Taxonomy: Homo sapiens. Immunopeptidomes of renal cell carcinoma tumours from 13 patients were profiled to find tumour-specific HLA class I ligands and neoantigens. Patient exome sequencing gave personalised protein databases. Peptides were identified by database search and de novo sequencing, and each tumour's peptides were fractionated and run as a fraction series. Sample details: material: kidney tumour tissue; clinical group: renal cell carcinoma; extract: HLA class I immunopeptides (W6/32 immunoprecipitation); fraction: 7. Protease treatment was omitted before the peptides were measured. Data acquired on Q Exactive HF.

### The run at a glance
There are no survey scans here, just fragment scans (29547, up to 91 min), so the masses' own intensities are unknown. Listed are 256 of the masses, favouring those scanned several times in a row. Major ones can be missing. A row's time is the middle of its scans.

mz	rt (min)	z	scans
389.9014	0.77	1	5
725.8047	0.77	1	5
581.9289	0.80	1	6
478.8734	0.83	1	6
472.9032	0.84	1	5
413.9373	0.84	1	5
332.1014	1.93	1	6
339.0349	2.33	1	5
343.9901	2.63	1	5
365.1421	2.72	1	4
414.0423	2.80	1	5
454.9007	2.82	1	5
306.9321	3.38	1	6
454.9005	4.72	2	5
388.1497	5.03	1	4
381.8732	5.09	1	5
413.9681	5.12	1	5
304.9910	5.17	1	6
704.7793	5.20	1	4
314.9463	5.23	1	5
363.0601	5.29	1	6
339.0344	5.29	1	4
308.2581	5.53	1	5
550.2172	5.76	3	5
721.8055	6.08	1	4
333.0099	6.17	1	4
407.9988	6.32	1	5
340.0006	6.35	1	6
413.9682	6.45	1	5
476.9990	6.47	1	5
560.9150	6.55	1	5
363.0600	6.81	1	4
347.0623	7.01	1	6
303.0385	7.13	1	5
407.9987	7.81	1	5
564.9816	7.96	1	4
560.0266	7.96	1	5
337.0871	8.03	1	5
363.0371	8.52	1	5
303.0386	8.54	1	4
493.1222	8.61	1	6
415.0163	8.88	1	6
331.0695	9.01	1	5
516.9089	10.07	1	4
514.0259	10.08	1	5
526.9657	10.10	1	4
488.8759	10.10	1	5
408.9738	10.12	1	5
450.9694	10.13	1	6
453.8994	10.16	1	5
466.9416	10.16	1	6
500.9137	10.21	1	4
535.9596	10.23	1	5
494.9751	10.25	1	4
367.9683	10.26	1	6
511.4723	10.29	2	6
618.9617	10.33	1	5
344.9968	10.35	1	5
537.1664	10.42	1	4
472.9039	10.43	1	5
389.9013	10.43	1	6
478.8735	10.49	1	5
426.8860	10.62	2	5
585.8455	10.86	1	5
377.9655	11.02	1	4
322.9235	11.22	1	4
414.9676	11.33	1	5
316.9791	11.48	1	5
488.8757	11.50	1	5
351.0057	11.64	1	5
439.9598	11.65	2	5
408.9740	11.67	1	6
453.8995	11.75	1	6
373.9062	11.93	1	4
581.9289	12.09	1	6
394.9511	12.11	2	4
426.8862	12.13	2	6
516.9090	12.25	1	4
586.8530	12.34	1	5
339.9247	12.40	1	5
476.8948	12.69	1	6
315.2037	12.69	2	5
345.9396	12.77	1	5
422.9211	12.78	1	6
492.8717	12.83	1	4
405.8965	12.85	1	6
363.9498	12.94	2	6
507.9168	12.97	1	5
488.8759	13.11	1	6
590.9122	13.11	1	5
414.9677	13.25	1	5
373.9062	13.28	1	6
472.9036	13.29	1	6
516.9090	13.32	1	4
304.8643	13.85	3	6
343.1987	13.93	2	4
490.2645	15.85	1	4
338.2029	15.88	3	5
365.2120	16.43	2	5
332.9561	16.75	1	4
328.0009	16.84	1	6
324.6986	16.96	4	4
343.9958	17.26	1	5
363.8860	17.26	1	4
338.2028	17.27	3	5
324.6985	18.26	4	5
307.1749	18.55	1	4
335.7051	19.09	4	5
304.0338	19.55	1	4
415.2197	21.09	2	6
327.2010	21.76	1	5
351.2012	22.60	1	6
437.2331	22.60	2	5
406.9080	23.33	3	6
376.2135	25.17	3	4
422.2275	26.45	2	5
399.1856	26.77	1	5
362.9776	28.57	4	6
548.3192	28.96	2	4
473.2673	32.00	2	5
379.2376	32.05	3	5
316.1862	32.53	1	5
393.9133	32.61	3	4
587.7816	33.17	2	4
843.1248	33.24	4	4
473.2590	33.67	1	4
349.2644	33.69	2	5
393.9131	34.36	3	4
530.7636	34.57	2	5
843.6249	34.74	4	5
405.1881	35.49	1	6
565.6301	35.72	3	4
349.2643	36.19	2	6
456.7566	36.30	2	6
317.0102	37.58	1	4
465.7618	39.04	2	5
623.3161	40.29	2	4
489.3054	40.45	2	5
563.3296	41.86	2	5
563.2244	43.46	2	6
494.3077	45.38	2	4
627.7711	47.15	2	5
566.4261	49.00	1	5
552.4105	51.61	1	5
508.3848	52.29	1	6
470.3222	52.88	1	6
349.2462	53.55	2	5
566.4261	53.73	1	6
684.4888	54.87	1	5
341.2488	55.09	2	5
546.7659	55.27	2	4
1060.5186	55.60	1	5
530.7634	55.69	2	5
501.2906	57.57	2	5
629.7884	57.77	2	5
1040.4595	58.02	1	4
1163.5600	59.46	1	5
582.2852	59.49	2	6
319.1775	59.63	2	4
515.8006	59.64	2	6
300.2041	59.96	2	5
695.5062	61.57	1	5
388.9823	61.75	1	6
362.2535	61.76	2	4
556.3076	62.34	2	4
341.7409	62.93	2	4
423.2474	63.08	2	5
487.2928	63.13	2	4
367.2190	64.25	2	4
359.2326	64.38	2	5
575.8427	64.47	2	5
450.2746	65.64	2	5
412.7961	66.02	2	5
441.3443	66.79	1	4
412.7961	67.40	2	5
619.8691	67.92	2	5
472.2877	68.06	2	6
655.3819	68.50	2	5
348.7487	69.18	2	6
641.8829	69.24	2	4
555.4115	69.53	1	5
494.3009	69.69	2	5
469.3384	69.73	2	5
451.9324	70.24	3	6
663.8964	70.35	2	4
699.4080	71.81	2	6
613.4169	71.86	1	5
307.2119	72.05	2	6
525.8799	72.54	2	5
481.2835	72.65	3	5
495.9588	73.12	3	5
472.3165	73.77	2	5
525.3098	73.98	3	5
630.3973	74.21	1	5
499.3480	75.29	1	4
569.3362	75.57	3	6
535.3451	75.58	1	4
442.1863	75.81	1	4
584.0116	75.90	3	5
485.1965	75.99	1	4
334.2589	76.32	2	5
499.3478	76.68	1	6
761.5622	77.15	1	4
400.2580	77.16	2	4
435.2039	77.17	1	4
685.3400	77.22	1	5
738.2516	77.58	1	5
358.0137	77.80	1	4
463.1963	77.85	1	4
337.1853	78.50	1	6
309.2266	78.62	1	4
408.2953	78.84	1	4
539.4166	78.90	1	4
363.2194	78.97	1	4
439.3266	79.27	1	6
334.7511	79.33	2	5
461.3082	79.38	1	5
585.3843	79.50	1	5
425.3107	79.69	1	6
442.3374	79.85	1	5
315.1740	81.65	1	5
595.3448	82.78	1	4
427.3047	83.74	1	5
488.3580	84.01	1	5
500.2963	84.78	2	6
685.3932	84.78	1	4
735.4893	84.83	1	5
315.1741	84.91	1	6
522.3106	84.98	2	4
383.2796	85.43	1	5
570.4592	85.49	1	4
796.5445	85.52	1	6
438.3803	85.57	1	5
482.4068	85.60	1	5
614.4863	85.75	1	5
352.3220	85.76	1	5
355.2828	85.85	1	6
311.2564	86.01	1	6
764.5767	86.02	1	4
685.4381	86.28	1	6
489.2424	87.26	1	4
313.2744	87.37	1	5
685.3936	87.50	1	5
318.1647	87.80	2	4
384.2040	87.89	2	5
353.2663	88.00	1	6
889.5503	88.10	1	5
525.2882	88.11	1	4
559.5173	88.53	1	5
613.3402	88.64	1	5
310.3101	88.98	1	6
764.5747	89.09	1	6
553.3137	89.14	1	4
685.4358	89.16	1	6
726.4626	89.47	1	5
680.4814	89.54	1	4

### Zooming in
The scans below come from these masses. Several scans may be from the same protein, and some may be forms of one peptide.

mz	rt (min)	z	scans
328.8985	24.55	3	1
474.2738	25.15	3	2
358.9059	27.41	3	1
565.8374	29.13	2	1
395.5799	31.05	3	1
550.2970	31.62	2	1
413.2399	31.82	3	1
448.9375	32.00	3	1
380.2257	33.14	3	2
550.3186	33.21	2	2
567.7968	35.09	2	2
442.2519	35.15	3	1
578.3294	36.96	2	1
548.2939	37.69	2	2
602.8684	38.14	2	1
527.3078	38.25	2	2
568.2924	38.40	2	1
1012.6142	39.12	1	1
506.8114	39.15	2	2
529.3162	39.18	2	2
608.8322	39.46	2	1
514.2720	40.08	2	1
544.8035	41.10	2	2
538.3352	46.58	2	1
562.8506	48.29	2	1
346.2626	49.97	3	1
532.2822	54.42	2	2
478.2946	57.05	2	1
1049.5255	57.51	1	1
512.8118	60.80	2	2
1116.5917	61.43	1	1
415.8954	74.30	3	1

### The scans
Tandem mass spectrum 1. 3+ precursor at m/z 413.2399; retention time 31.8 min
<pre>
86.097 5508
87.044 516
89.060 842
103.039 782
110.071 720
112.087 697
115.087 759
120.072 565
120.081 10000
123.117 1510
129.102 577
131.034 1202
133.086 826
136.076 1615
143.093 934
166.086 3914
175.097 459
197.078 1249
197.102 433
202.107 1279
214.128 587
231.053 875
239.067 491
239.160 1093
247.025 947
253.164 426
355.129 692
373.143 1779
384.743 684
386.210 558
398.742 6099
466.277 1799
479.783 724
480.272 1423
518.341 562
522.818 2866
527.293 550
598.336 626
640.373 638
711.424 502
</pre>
Labelled peaks: 166.086 [y1 +F], 598.336 [y4 +RYI], 711.424 [y5 +I], 214.128 [b2 +GR], 527.293 [b5 +AEI], 640.373 [b6 +I], 398.742 [b7^2 +R], 480.272 [b8^2 +Y], 197.102 [b2-NH3], 86.097 [immonium L/I], 112.087 [immonium R-NH3], 120.081 [immonium F], 136.076 [immonium Y]
Best hit: GRAEIIRYIF
Match probability: 0.99
Protein: Hematopoietic prostaglandin D synthase (HPGDS, O60760)

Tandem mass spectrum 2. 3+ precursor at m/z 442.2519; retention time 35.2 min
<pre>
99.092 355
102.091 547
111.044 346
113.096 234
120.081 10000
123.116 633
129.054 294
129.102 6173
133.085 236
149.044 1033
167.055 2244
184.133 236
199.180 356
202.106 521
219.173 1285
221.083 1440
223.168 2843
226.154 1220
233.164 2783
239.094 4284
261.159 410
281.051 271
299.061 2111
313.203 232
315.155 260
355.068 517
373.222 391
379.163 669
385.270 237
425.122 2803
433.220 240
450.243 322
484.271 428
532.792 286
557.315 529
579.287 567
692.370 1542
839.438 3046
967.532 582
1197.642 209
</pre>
Labelled peaks: 450.243 [y3 +RQF], 579.287 [y4 +E], 692.370 [y5 +L], 839.438 [y6 +F], 967.532 [y7 +K], 484.271 [y7^2], 532.792 [y8^2 +P], 261.159 [b2 +FL], 433.220 [y3-NH3], 233.164 [a2], 373.222 [int PKF], 120.081 [immonium F]
Best hit: FLPKFLERQF
Match probability: 0.99
Protein: Solute carrier organic anion transporter family member 2B1 (SLCO2B1, O94956)

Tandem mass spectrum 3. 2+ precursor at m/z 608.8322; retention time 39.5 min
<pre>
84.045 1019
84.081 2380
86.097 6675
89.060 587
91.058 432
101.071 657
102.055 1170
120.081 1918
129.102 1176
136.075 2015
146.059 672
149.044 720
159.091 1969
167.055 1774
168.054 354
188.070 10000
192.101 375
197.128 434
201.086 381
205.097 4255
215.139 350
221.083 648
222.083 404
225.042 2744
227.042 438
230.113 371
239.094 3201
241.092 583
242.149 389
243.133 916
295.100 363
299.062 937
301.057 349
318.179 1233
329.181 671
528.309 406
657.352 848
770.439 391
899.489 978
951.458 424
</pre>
Labelled peaks: 205.097 [y1 +W], 318.179 [y2 +L], 528.309 [b5], 657.352 [b6 +E], 329.181 [b6^2], 770.439 [b7 +L], 899.489 [b8 +E], 84.045 [immonium E-H2O], 84.081 [immonium K-NH3], 86.097 [immonium L/I], 101.071 [immonium Q], 102.055 [immonium E], 159.091 [immonium W]
Best hit: KTQVAELELW
Match probability: 0.99
Protein: Nesprin-2 (SYNE2, Q8WXH0)

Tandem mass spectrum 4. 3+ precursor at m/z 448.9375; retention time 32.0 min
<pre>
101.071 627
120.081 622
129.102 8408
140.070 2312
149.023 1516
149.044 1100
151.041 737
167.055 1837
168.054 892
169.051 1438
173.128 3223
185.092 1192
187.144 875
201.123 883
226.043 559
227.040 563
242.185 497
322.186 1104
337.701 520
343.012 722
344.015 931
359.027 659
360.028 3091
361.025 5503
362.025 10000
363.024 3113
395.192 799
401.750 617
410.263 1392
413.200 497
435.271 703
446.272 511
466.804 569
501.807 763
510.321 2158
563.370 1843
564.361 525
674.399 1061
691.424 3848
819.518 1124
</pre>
Labelled peaks: 563.370 [y4], 691.424 [y5 +Q], 819.518 [y6 +K], 410.263 [y6^2], 466.804 [y7^2 +L], 510.321 [y8^2 +S], 413.200 [b4], 129.102 [y1-H2O], 674.399 [y5-NH3], 337.701 [y5-NH3^2], 401.750 [y6-NH3^2], 501.807 [y8-NH3^2], 395.192 [b4-H2O], 185.092 [a2], 101.071 [immonium Q], 120.081 [immonium F]
Best hit: [Gln->pyro-Glu]-QTLSLKQLFRK
Match probability: 0.99
Protein: Structural maintenance of chromosomes protein 3 (SMC3, Q9UQE7)

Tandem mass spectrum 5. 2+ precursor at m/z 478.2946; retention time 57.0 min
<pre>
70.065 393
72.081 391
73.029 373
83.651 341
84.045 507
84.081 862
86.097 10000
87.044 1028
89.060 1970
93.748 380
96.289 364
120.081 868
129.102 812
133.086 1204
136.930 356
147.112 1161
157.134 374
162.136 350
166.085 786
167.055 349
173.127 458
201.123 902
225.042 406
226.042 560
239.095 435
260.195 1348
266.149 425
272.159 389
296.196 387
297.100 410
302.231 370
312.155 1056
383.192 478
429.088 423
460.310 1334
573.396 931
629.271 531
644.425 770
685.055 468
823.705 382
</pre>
Labelled peaks: 147.112 [y1 +K], 260.195 [y2 +L], 460.310 [y4 +SI], 573.396 [y5 +L], 644.425 [y6 +A], 312.155 [b3 +[Gln->pyro-Glu]-QSL], 383.192 [b4 +A], 129.102 [y1-H2O], 84.045 [a1], 173.127 [int SL-CO], 201.123 [int SL], 272.159 [int SLA], 84.081 [immonium K-NH3], 86.097 [immonium L/I]
Best hit: [Gln->pyro-Glu]-QSLALSILK
Match probability: 0.90
Protein: Serine-protein kinase ATM (ATM, Q13315)

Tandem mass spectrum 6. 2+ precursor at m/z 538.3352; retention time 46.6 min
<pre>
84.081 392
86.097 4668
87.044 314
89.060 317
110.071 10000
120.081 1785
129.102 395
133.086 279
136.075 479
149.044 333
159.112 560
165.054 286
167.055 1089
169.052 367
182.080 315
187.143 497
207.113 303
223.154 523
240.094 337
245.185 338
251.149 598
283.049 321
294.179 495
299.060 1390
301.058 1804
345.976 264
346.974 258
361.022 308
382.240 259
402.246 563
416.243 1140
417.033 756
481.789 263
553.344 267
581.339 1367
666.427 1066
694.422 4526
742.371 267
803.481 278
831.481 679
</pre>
Labelled peaks: 245.185 [y2 +LI], 382.240 [y3 +H], 581.339 [b5], 694.422 [b6 +L], 831.481 [b7 +H], 416.243 [b7^2], 553.344 [a5], 666.427 [a6], 803.481 [a7], 223.154 [int LH-CO], 251.149 [int LH], 86.097 [immonium L/I], 110.071 [immonium H]
Best hit: [Gln->pyro-Glu]-QRSIILHLI
Match probability: 0.90
Protein: Oxysterol-binding protein-related protein 10 (OSBPL10, Q9BXB5)

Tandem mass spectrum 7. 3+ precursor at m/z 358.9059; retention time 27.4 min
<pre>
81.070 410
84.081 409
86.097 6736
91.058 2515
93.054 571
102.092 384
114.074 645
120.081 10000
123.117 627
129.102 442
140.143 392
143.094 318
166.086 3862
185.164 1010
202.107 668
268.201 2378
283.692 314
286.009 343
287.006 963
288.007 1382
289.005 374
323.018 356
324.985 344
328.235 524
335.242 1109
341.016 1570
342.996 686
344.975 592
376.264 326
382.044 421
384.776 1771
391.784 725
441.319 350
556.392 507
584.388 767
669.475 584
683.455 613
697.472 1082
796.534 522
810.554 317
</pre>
Labelled peaks: 166.086 [y1 +F], 584.388 [b5], 697.472 [b6 +L], 796.534 [b7 +V], 283.692 [b5-H2O^2], 556.392 [a5], 669.475 [a6], 84.081 [immonium K-NH3], 86.097 [immonium L/I], 120.081 [immonium F]
Best hit: LSRKVLVLF
Match probability: 0.99
Protein: Roquin-1 (RC3H1, Q5TC82) (or a close relative)

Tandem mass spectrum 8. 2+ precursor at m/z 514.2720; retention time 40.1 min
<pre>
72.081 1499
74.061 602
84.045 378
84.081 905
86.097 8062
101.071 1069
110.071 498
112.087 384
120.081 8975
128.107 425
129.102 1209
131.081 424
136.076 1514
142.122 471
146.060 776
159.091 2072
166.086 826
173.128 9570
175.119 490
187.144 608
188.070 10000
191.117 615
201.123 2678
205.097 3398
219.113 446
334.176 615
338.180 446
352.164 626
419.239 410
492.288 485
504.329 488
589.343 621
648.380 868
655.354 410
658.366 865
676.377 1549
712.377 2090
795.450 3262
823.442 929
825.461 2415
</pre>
Labelled peaks: 205.097 [y1 +W], 352.164 [y2 +F], 419.239 [b3 +RVY], 589.343 [b5 +IG], 676.377 [b6 +S], 823.442 [b7 +F], 658.366 [b6-H2O], 648.380 [a6], 795.450 [a7], 334.176 [int YIG], 72.081 [immonium V], 86.097 [immonium L/I], 112.087 [immonium R-NH3], 120.081 [immonium F], 136.076 [immonium Y], 159.091 [immonium W]
Best hit: RVYIGSFW
Match probability: 0.99
Protein: EH domain-containing protein 2 (EHD2, Q9NZN4) (or a close relative)

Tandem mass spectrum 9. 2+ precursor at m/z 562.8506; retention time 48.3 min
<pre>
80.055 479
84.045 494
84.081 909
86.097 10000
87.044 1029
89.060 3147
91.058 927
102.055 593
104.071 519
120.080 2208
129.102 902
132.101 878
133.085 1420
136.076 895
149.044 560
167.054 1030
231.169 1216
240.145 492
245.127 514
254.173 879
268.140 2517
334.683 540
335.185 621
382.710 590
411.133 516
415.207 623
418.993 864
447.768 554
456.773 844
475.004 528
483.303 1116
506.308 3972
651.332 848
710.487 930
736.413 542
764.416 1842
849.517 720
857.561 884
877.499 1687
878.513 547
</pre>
Labelled peaks: 132.101 [y1 +L], 231.169 [y2 +V], 710.487 [y6], 857.561 [y7 +F], 268.140 [b2 +[Gln->pyro-Glu]-QR], 415.207 [b3 +F], 334.683 [b5^2 +PR], 447.768 [b7^2 +IL], 651.332 [b5-NH3], 764.416 [b6-NH3], 382.710 [b6-NH3^2], 877.499 [b7-NH3], 84.045 [a1], 240.145 [a2], 245.127 [int FP], 86.097 [immonium L/I], 120.080 [immonium F], 878.513 [b7-NH3 iso1]
Best hit: [Gln->pyro-Glu]-QRFPRILVL
Match probability: 0.99
Protein: Ubiquitin carboxyl-terminal hydrolase 21 (USP21, Q9UK80)

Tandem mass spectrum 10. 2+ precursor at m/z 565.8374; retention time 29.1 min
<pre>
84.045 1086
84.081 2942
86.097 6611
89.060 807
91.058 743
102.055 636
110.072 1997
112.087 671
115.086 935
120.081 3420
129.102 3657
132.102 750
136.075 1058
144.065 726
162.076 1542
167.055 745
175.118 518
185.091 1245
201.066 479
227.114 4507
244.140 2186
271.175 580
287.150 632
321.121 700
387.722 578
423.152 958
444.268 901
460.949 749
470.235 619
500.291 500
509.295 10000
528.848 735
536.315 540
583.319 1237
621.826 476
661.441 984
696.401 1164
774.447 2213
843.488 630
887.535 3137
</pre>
Labelled peaks: 132.102 [y1 +L], 661.441 [y5], 887.535 [y7 +PE], 444.268 [y7^2], 244.140 [b2 +SR], 470.235 [b4 +PE], 583.319 [b5 +L], 696.401 [b6 +I], 500.291 [b8^2 +FR], 271.175 [y2-NH3], 227.114 [b2-NH3], 84.045 [immonium E-H2O], 86.097 [immonium L/I], 102.055 [immonium E], 112.087 [immonium R-NH3], 120.081 [immonium F]
Best hit: SRPELIFRL
Match probability: 0.99
Protein: Autophagy-related protein 2 homolog B (ATG2B, Q96BY7)

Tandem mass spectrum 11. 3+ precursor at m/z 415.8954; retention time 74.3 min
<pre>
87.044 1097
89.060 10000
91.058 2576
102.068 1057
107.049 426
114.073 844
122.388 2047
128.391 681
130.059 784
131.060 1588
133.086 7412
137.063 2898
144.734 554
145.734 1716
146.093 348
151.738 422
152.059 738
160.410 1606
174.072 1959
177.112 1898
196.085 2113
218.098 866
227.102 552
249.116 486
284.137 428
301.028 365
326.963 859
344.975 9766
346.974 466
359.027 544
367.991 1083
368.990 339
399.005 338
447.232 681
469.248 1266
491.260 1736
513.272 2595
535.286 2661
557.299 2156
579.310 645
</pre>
Labelled peaks: none
Best hit: unassigned

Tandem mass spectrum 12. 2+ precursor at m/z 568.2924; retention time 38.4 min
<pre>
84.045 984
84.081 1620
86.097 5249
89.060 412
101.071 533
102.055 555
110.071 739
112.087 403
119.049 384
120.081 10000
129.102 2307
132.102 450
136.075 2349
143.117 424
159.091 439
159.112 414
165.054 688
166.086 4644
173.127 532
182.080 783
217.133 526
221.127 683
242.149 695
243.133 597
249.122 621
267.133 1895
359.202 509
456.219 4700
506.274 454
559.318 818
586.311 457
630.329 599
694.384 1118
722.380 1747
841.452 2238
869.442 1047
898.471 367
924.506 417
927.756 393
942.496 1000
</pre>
Labelled peaks: 166.086 [y1 +F], 267.133 [y2 +T], 359.202 [b3 +TTR], 559.318 [b5 +IS], 722.380 [b6 +Y], 869.442 [b7 +F], 249.122 [y2-H2O], 694.384 [a6], 841.452 [a7], 86.097 [immonium L/I], 112.087 [immonium R-NH3], 120.081 [immonium F], 136.075 [immonium Y]
Best hit: TTRISYFTF
Match probability: 0.99
Protein: Thioredoxin-like protein 1 (TXNL1, O43396)

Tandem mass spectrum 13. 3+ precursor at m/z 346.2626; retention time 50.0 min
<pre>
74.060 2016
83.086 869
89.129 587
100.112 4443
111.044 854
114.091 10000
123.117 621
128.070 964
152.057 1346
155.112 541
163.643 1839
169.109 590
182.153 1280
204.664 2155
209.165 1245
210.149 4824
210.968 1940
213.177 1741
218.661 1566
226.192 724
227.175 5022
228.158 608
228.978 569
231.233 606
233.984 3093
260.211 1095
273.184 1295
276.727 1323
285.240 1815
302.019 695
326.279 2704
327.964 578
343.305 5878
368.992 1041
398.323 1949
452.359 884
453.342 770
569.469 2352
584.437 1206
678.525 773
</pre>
Labelled peaks: 584.437 [y5], 227.175 [b2 +LL], 453.342 [b4 +LL], 114.091 [y1-H2O], 209.165 [b2-H2O]
Best hit: LLLLLLLLL
Match probability: 0.10
Other candidates: LLILILLLL (0.05); LILILLLLL (0.05); LLLLLLLLI (0.05)
Protein: Nesprin-2 (SYNE2, Q8WXH0) (or a close relative), if the peptide is right

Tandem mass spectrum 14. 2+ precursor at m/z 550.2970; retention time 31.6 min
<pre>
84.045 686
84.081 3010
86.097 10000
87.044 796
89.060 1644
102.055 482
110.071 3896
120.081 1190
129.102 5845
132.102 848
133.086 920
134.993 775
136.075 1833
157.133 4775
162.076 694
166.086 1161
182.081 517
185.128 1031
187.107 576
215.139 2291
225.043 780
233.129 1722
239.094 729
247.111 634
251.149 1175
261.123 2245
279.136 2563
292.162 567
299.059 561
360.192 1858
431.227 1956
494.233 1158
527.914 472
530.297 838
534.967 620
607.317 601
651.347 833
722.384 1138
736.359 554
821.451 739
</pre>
Labelled peaks: 132.102 [y1 +L], 279.136 [y2 +M[Oxidation]], 292.162 [b2 +KY], 651.347 [b5 +PYV], 722.384 [b6 +A], 821.451 [b7 +V], 215.139 [y2-CH4SO], 261.123 [y2-H2O], 360.192 [y3-H2O], 431.227 [y4-H2O], 530.297 [int PYVAV], 84.081 [immonium K-NH3], 86.097 [immonium L/I], 136.075 [immonium Y]
Best hit: KYPYVAVM[Oxidation]L
Match probability: 0.95
Protein: COMM domain-containing protein 6 (COMMD6, Q7Z4G1)

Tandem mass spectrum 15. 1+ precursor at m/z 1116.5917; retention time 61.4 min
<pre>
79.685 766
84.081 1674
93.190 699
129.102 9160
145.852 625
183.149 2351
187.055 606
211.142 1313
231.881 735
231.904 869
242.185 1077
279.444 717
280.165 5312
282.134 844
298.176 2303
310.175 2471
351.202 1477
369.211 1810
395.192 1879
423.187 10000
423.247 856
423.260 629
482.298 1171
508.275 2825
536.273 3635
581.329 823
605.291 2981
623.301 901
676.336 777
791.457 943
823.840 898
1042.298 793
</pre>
Labelled peaks: 310.175 [y2 +KY], 423.260 [y3 +L], 581.329 [y5 +SA], 791.457 [y7 +PL], 423.187 [b4], 536.273 [b5 +L], 623.301 [b6 +S], 605.291 [b6-H2O], 676.336 [b7-H2O], 395.192 [a4], 508.275 [a5], 280.165 [int PLS-H2O], 298.176 [int PLS], 369.211 [int PLSA], 482.298 [int PLSAL], 84.081 [immonium K-NH3]
Best hit: [Gln->pyro-Glu]-QVDPLSALKY
Match probability: 0.99
Protein: Muskelin (MKLN1, Q9UL63)

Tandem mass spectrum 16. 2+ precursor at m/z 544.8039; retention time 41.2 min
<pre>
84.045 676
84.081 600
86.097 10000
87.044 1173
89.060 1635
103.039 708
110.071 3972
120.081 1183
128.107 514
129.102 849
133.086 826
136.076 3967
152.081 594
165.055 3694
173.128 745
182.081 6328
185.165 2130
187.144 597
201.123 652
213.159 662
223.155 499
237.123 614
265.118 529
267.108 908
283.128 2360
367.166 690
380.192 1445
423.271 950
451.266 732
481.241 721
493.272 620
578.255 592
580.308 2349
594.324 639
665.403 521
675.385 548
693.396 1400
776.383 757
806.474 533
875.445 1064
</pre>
Labelled peaks: 182.081 [y1 +Y], 283.128 [y2 +T], 201.123 [b2 +VT], 451.266 [b4 +LH], 580.308 [b5 +E], 693.396 [b6 +L], 806.474 [b7 +L], 265.118 [y2-H2O], 675.385 [b6-H2O], 173.128 [a2], 423.271 [a4], 665.403 [a6], 267.108 [int HE], 380.192 [int LHE], 481.241 [int TLHE], 493.272 [int LHEL], 84.045 [immonium E-H2O], 86.097 [immonium L/I], 110.071 [immonium H], 136.076 [immonium Y]
Best hit: VTLHELLTY
Match probability: 0.99
Protein: Tyrosine-protein kinase JAK1 (JAK1, P23458)

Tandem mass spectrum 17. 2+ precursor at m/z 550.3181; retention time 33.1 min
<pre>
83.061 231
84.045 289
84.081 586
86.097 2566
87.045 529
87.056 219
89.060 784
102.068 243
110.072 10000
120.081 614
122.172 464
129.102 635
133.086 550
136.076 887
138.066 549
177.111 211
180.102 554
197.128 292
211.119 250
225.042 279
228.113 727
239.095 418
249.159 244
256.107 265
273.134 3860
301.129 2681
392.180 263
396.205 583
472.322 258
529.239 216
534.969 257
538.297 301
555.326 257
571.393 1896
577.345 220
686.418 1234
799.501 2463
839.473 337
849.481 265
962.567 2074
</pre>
Labelled peaks: 472.322 [y4], 571.393 [y5 +V], 686.418 [y6 +D], 799.501 [y7 +I], 962.567 [y8 +Y], 301.129 [b2 +HY], 529.239 [b4 +ID], 396.205 [b3-H2O], 273.134 [a2], 392.180 [int YID], 86.097 [immonium L/I], 110.072 [immonium H], 136.076 [immonium Y]
Best hit: HYIDVARLL
Match probability: 0.99
Protein: Serine/threonine-protein kinase SMG1 (SMG1, Q96Q15)

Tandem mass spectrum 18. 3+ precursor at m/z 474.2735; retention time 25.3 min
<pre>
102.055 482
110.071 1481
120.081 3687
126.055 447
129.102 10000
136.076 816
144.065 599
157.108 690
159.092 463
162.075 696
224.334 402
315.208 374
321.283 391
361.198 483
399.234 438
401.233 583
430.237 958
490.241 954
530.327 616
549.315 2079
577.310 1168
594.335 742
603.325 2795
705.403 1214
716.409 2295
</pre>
Labelled peaks: 361.198 [y2 +RW], 490.241 [y3 +E], 603.325 [y4 +L], 716.409 [y5 +L], 430.237 [b4], 577.310 [b5 +F], 705.403 [b6 +K], 401.233 [b7-NH3^2], 549.315 [a5], 399.234 [int LER], 102.055 [immonium E], 120.081 [immonium F], 159.092 [immonium W]
Best hit: RSVSFKLLERW
Match probability: 0.98
Protein: Rho guanine nucleotide exchange factor 17 (ARHGEF17, Q96PE2)

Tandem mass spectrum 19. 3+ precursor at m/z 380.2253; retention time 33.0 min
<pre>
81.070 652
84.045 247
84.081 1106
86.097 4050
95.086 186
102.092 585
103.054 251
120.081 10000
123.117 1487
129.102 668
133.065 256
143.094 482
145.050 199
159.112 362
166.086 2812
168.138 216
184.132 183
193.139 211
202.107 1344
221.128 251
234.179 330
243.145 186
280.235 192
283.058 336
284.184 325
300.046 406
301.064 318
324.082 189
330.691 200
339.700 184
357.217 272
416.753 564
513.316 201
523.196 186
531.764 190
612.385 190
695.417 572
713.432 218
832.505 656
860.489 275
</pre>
Labelled peaks: 166.086 [y1 +F], 513.316 [b4], 612.385 [b5 +V], 713.432 [b6 +T], 357.217 [b6^2], 860.489 [b7 +F], 695.417 [b6-H2O], 832.505 [a7], 84.081 [immonium K-NH3], 86.097 [immonium L/I], 120.081 [immonium F]
Best hit: KIRDVTFLF
Match probability: 0.95
Protein: E3 ubiquitin-protein ligase UBR4 (UBR4, Q5T4S7)

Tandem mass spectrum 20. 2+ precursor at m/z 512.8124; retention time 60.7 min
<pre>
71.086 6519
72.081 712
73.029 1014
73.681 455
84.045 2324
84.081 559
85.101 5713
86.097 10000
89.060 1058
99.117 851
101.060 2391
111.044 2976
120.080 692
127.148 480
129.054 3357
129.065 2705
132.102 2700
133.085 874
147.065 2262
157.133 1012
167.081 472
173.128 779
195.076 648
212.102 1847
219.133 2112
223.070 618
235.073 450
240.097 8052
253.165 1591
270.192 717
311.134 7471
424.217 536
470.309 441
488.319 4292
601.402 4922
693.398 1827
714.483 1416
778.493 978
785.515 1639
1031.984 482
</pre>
Labelled peaks: 132.102 [y1 +L], 219.133 [y2 +S], 488.319 [y4 +RI], 601.402 [y5 +L], 714.483 [y6 +L], 785.515 [y7 +A], 240.097 [b2 +[Gln->pyro-Glu]-QQ], 311.134 [b3 +A], 424.217 [b4 +L], 693.398 [b6 +LR], 470.309 [y4-H2O], 223.070 [b2-NH3], 84.045 [a1], 212.102 [a2], 270.192 [int LR], 86.097 [immonium L/I]
Best hit: [Gln->pyro-Glu]-QQALLRISL
Match probability: 0.99
Protein: SERTA domain-containing protein 3 (SERTAD3, Q9UJW9)

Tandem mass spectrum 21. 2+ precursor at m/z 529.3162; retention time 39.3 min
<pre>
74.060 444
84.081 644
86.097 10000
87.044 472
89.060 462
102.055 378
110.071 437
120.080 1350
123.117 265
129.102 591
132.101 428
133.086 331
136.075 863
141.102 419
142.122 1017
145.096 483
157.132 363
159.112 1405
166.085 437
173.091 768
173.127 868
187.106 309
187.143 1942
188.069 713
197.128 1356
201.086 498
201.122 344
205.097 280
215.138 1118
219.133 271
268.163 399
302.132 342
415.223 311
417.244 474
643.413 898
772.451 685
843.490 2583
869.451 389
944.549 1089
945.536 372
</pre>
Labelled peaks: 132.101 [y1 +L], 417.244 [y3 +RE], 643.413 [y5 +IL], 772.451 [y6 +E], 843.490 [y7 +A], 944.549 [y8 +T], 215.138 [b2 +IT], 415.223 [b4 +AE], 197.128 [b2-H2O], 268.163 [b3-H2O], 187.143 [a2], 145.096 [int TA-CO], 173.091 [int TA], 201.086 [int AE], 302.132 [int TAE], 74.060 [immonium T], 86.097 [immonium L/I], 102.055 [immonium E], 945.536 [y8 iso1]
Best hit: ITAEILREL
Match probability: 0.99
Protein: Tuberin (TSC2, P49815)

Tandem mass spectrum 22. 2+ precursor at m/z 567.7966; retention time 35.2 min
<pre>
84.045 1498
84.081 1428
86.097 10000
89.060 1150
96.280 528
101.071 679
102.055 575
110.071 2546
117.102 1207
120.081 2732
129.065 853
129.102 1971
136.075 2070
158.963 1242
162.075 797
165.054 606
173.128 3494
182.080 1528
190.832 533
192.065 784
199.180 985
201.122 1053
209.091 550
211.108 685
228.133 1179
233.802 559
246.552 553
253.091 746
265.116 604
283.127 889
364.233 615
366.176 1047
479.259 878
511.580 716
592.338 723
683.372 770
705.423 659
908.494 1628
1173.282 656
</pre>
Labelled peaks: 182.080 [y1 +Y], 283.127 [y2 +T], 364.233 [b3 +LLH], 479.259 [b4 +D], 592.338 [b5 +I], 705.423 [b6 +L], 265.116 [y2-H2O], 199.180 [a2], 253.091 [int HD], 366.176 [int LHD], 86.097 [immonium L/I], 110.071 [immonium H], 136.075 [immonium Y]
Best hit: LLHDILM[Oxidation]TY
Match probability: 0.99
Protein: TBC1 domain family member 15 (TBC1D15, Q8TC07)

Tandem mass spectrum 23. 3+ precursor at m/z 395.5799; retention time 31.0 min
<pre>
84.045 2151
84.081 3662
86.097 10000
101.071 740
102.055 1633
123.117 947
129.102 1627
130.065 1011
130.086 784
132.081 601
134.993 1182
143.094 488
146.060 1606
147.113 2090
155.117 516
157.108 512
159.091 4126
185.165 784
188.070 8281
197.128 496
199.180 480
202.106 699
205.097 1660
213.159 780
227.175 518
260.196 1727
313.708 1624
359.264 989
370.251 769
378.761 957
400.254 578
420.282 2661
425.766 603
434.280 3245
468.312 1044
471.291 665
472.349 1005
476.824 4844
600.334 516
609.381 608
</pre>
Labelled peaks: 205.097 [y1 +W], 313.708 [b5^2], 370.251 [b6^2 +L], 434.280 [b7^2 +Q], 609.381 [b5-NH3], 425.766 [b7-NH3^2], 84.045 [immonium Q-NH3], 86.097 [immonium L/I], 101.071 [immonium Q], 159.091 [immonium W]
Best hit: RTLVRLQLW
Match probability: 0.99
Protein: Ras-related protein Rab-32 (RAB32, Q13637)

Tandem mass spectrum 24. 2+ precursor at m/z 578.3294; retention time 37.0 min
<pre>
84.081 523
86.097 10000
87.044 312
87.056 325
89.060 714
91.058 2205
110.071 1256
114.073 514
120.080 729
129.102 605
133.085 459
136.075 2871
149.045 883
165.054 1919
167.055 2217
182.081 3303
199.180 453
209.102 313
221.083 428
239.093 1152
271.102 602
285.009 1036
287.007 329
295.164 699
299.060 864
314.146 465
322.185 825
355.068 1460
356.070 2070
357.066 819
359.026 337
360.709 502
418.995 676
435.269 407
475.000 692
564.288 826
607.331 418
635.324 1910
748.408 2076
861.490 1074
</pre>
Labelled peaks: 182.081 [y1 +Y], 295.164 [y2 +L], 314.146 [b4], 564.288 [b6 +IH], 635.324 [b7 +A], 748.408 [b8 +I], 861.490 [b9 +L], 607.331 [a7], 209.102 [int HA], 322.185 [int AIH], 435.269 [int IHAI], 86.097 [immonium L/I], 87.056 [immonium N], 110.071 [immonium H], 136.075 [immonium Y]
Best hit: AGNAIHAILLY
Match probability: 0.99
Protein: Carnitine O-palmitoyltransferase 1, liver isoform (CPT1A, P50416)

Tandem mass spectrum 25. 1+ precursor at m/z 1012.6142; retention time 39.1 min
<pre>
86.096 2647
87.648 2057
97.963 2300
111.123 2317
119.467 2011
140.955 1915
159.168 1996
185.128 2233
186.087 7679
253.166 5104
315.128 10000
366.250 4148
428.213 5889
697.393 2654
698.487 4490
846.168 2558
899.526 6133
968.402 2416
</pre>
Labelled peaks: 698.487 [y6], 186.087 [b2 +GQ], 315.128 [b3 +E], 428.213 [b4 +L], 697.393 [b6 +LR], 185.128 [y2-H2O], 86.096 [immonium L/I]
Best hit: GQELLRIAL
Match probability: 0.98
Protein: Alpha-ketoglutarate-dependent dioxygenase alkB homolog 4 (ALKBH4, Q9NXW9)

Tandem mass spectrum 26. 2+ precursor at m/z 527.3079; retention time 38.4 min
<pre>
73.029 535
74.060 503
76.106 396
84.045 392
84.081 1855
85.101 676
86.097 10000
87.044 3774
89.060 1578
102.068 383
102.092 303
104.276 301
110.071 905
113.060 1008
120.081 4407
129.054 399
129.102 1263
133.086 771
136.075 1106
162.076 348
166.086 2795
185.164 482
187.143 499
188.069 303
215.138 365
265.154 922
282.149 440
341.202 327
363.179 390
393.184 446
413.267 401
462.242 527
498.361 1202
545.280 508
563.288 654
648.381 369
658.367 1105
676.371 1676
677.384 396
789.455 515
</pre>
Labelled peaks: 166.086 [y1 +F], 265.154 [y2 +V], 363.179 [b3 +PQH], 462.242 [b4 +V], 563.288 [b5 +T], 282.149 [b5^2], 676.371 [b6 +L], 789.455 [b7 +I], 545.280 [b5-H2O], 658.367 [b6-H2O], 648.381 [a6], 187.143 [int TL-CO], 215.138 [int TL], 74.060 [immonium T], 84.045 [immonium Q-NH3], 86.097 [immonium L/I], 110.071 [immonium H], 120.081 [immonium F], 677.384 [b6 iso1]
Best hit: PQHVTLIVF
Match probability: 0.99
Protein: Bridge-like lipid transfer protein family member 1 (BLTP1, Q2LD37)

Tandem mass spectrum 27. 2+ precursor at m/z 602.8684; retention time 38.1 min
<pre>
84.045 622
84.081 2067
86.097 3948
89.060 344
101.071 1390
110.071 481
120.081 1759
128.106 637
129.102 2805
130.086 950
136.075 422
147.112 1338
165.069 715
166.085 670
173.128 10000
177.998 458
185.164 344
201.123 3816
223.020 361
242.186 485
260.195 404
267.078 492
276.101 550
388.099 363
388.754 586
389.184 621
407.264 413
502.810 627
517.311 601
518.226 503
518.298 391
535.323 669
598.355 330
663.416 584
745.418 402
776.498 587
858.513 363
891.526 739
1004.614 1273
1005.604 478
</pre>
Labelled peaks: 147.112 [y1 +K], 260.195 [y2 +L], 407.264 [y3 +F], 535.323 [y4 +Q], 663.416 [y5 +K], 776.498 [y6 +L], 388.754 [y6^2], 891.526 [y7 +D], 1004.614 [y8 +L], 502.810 [y8^2], 201.123 [b2 +TV], 129.102 [y1-H2O], 130.086 [y1-NH3], 242.186 [y2-H2O], 517.311 [y4-H2O], 518.298 [y4-NH3], 173.128 [a2], 84.045 [immonium Q-NH3], 84.081 [immonium K-NH3], 86.097 [immonium L/I], 101.071 [immonium Q], 120.081 [immonium F], 1005.604 [y8 iso1]
Best hit: TVLDLKQFLK
Match probability: 0.99
Protein: Ubiquitin-like domain-containing CTD phosphatase 1 (UBLCP1, Q8WVY7)

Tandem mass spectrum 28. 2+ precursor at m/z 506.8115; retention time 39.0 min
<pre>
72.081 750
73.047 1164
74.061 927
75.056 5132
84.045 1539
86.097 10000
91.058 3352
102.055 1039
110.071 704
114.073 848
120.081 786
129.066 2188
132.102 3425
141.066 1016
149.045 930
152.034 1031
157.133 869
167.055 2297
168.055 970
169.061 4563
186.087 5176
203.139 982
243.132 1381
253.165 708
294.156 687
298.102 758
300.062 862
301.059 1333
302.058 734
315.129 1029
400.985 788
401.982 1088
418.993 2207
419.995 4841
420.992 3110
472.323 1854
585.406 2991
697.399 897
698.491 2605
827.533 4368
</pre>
Same neutral mass as scan 25, in a different charge state and at about the same time. The peaks in common include scan 25's b2, b3, b6 and y6.
Labelled peaks: 132.102 [y1 +L], 203.139 [y2 +A], 472.323 [y4 +RI], 585.406 [y5 +L], 698.491 [y6 +L], 827.533 [y7 +E], 186.087 [b2 +GQ], 315.129 [b3 +E], 697.399 [b6 +LLR], 169.061 [b2-NH3], 298.102 [b3-NH3], 243.132 [int EL], 84.045 [immonium E-H2O], 86.097 [immonium L/I], 102.055 [immonium E]
Best hit: GQELLRIAL
Match probability: 0.99
Protein: Alpha-ketoglutarate-dependent dioxygenase alkB homolog 4 (ALKBH4, Q9NXW9)

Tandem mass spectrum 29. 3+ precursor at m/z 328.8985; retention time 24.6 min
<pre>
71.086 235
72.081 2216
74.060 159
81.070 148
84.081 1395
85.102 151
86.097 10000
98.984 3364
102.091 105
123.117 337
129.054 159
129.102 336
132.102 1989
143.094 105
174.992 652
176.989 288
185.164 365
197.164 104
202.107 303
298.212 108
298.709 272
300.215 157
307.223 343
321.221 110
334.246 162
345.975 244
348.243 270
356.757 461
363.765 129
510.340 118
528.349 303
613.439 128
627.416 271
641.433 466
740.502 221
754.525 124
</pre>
Labelled peaks: 132.102 [y1 +L], 528.349 [b5], 641.433 [b6 +L], 321.221 [b6^2], 754.525 [b7 +I], 510.340 [b5-H2O], 613.439 [a6], 72.081 [immonium V], 74.060 [immonium T], 84.081 [immonium K-NH3], 86.097 [immonium L/I]
Best hit: KLKTGLIVL
Match probability: 0.75
Other candidates: SKAKILLVL (0.05)

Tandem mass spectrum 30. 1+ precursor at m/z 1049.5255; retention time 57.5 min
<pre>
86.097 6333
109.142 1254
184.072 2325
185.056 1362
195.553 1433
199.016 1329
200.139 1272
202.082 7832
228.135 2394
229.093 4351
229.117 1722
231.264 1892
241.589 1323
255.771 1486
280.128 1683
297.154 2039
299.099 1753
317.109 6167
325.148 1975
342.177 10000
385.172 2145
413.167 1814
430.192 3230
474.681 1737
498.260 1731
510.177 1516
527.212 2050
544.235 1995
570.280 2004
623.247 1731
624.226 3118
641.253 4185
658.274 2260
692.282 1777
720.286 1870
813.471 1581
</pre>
Labelled peaks: 202.082 [b2 +NS], 317.109 [b3 +D], 430.192 [b4 +L], 544.235 [b5 +N], 658.274 [b6 +N], 413.167 [b4-NH3], 527.212 [b5-NH3], 641.253 [b6-NH3], 342.177 [int LNN], 86.097 [immonium L/I]
Best hit: NSDLNNLLF
Match probability: 0.99
Protein: Rho-related BTB domain-containing protein 3 (RHOBTB3, O94955)

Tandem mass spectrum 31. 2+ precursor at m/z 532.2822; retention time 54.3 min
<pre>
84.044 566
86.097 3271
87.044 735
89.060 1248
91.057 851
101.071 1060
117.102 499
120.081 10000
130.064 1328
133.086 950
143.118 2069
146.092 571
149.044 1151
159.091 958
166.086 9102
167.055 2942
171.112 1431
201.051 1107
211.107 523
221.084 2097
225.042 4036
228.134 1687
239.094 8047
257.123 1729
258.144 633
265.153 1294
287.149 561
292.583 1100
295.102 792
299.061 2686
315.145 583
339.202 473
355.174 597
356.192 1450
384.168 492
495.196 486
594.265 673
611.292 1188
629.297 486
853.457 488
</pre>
Labelled peaks: 166.086 [y1 +F], 265.153 [y2 +V], 228.134 [b2 +VQ], 356.192 [b3 +Q], 629.297 [b5 +WS], 211.107 [b2-NH3], 611.292 [b5-H2O], 258.144 [int SVA], 84.044 [immonium Q-NH3], 101.071 [immonium Q], 120.081 [immonium F], 159.091 [immonium W]
Best hit: VQQWSVAVF
Match probability: 0.95
Protein: Parathyroid hormone-related protein (PTHLH, P12272)

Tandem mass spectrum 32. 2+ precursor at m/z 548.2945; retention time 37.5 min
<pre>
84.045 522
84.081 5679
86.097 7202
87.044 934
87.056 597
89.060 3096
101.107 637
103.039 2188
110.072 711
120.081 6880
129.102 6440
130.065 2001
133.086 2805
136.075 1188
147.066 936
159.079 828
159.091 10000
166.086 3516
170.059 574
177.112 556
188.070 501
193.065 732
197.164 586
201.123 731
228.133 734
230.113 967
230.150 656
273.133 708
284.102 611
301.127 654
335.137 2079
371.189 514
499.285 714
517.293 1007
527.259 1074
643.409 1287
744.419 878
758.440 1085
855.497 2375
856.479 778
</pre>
Labelled peaks: 166.086 [y1 +F], 230.150 [b2 +KT], 517.293 [b5 +STV], 744.419 [b7 +IN], 499.285 [b5-H2O], 101.107 [a1], 201.123 [int TV], 228.133 [int IN], 273.133 [int NW-CO], 301.127 [int NW], 84.081 [immonium K-NH3], 86.097 [immonium L/I], 87.056 [immonium N], 120.081 [immonium F], 159.091 [immonium W]
Best hit: KTSTVINWF
Match probability: 0.99
Protein: Homeobox protein cut-like 1 (CUX1, P39880)

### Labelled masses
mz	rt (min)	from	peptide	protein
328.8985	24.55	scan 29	KLKTGLIVL (uncertain)	-
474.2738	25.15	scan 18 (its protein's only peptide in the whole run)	RSVSFKLLERW	ARHGEF17 (rests on one peptide)
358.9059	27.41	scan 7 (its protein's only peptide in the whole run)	LSRKVLVLF	RC3H1 (or a close relative) (rests on one peptide)
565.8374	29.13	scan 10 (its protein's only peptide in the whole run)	SRPELIFRL	ATG2B (rests on one peptide)
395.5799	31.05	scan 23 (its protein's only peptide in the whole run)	RTLVRLQLW	RAB32 (rests on one peptide)
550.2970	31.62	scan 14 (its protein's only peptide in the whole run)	KYPYVAVM[Oxidation]L	COMMD6 (rests on one peptide)
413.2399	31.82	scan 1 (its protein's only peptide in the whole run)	GRAEIIRYIF	HPGDS (rests on one peptide)
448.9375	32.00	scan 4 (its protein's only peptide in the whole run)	[Gln->pyro-Glu]-QTLSLKQLFRK	SMC3 (rests on one peptide)
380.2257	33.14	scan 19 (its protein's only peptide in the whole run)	KIRDVTFLF	UBR4 (rests on one peptide)
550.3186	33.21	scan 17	HYIDVARLL	SMG1
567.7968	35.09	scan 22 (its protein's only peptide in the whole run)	LLHDILM[Oxidation]TY	TBC1D15 (rests on one peptide)
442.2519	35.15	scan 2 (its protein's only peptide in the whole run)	FLPKFLERQF	SLCO2B1 (rests on one peptide)
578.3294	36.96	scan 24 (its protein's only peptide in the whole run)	AGNAIHAILLY	CPT1A (rests on one peptide)
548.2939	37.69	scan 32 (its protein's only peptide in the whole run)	KTSTVINWF	CUX1 (rests on one peptide)
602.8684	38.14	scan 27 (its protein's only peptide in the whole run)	TVLDLKQFLK	UBLCP1 (rests on one peptide)
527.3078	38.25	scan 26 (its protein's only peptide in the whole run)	PQHVTLIVF	BLTP1 (rests on one peptide)
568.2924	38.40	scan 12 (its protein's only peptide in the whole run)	TTRISYFTF	TXNL1 (rests on one peptide)
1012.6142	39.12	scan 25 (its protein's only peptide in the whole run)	GQELLRIAL	ALKBH4 (rests on one peptide)
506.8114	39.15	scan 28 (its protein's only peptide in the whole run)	GQELLRIAL	ALKBH4 (rests on one peptide)
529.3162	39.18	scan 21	ITAEILREL	TSC2
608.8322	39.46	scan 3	KTQVAELELW	SYNE2
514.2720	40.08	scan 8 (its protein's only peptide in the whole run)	RVYIGSFW	EHD2 (or a close relative) (rests on one peptide)
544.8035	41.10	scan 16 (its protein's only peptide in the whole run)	VTLHELLTY	JAK1 (rests on one peptide)
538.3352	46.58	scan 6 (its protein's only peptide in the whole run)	[Gln->pyro-Glu]-QRSIILHLI	OSBPL10 (rests on one peptide)
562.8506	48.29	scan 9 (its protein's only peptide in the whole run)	[Gln->pyro-Glu]-QRFPRILVL	USP21 (rests on one peptide)
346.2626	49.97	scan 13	LLLLLLLLL (only a guess)	SYNE2 (or a close relative), if the peptide is right
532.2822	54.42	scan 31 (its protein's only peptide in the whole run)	VQQWSVAVF	PTHLH (rests on one peptide)
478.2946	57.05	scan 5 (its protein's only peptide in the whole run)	[Gln->pyro-Glu]-QSLALSILK	ATM (rests on one peptide)
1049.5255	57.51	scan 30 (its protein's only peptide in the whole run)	NSDLNNLLF	RHOBTB3 (rests on one peptide)
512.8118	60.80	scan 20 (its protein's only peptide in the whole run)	[Gln->pyro-Glu]-QQALLRISL	SERTAD3 (rests on one peptide)
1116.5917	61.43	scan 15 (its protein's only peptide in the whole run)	[Gln->pyro-Glu]-QVDPLSALKY	MKLN1 (rests on one peptide)
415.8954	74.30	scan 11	not assigned	-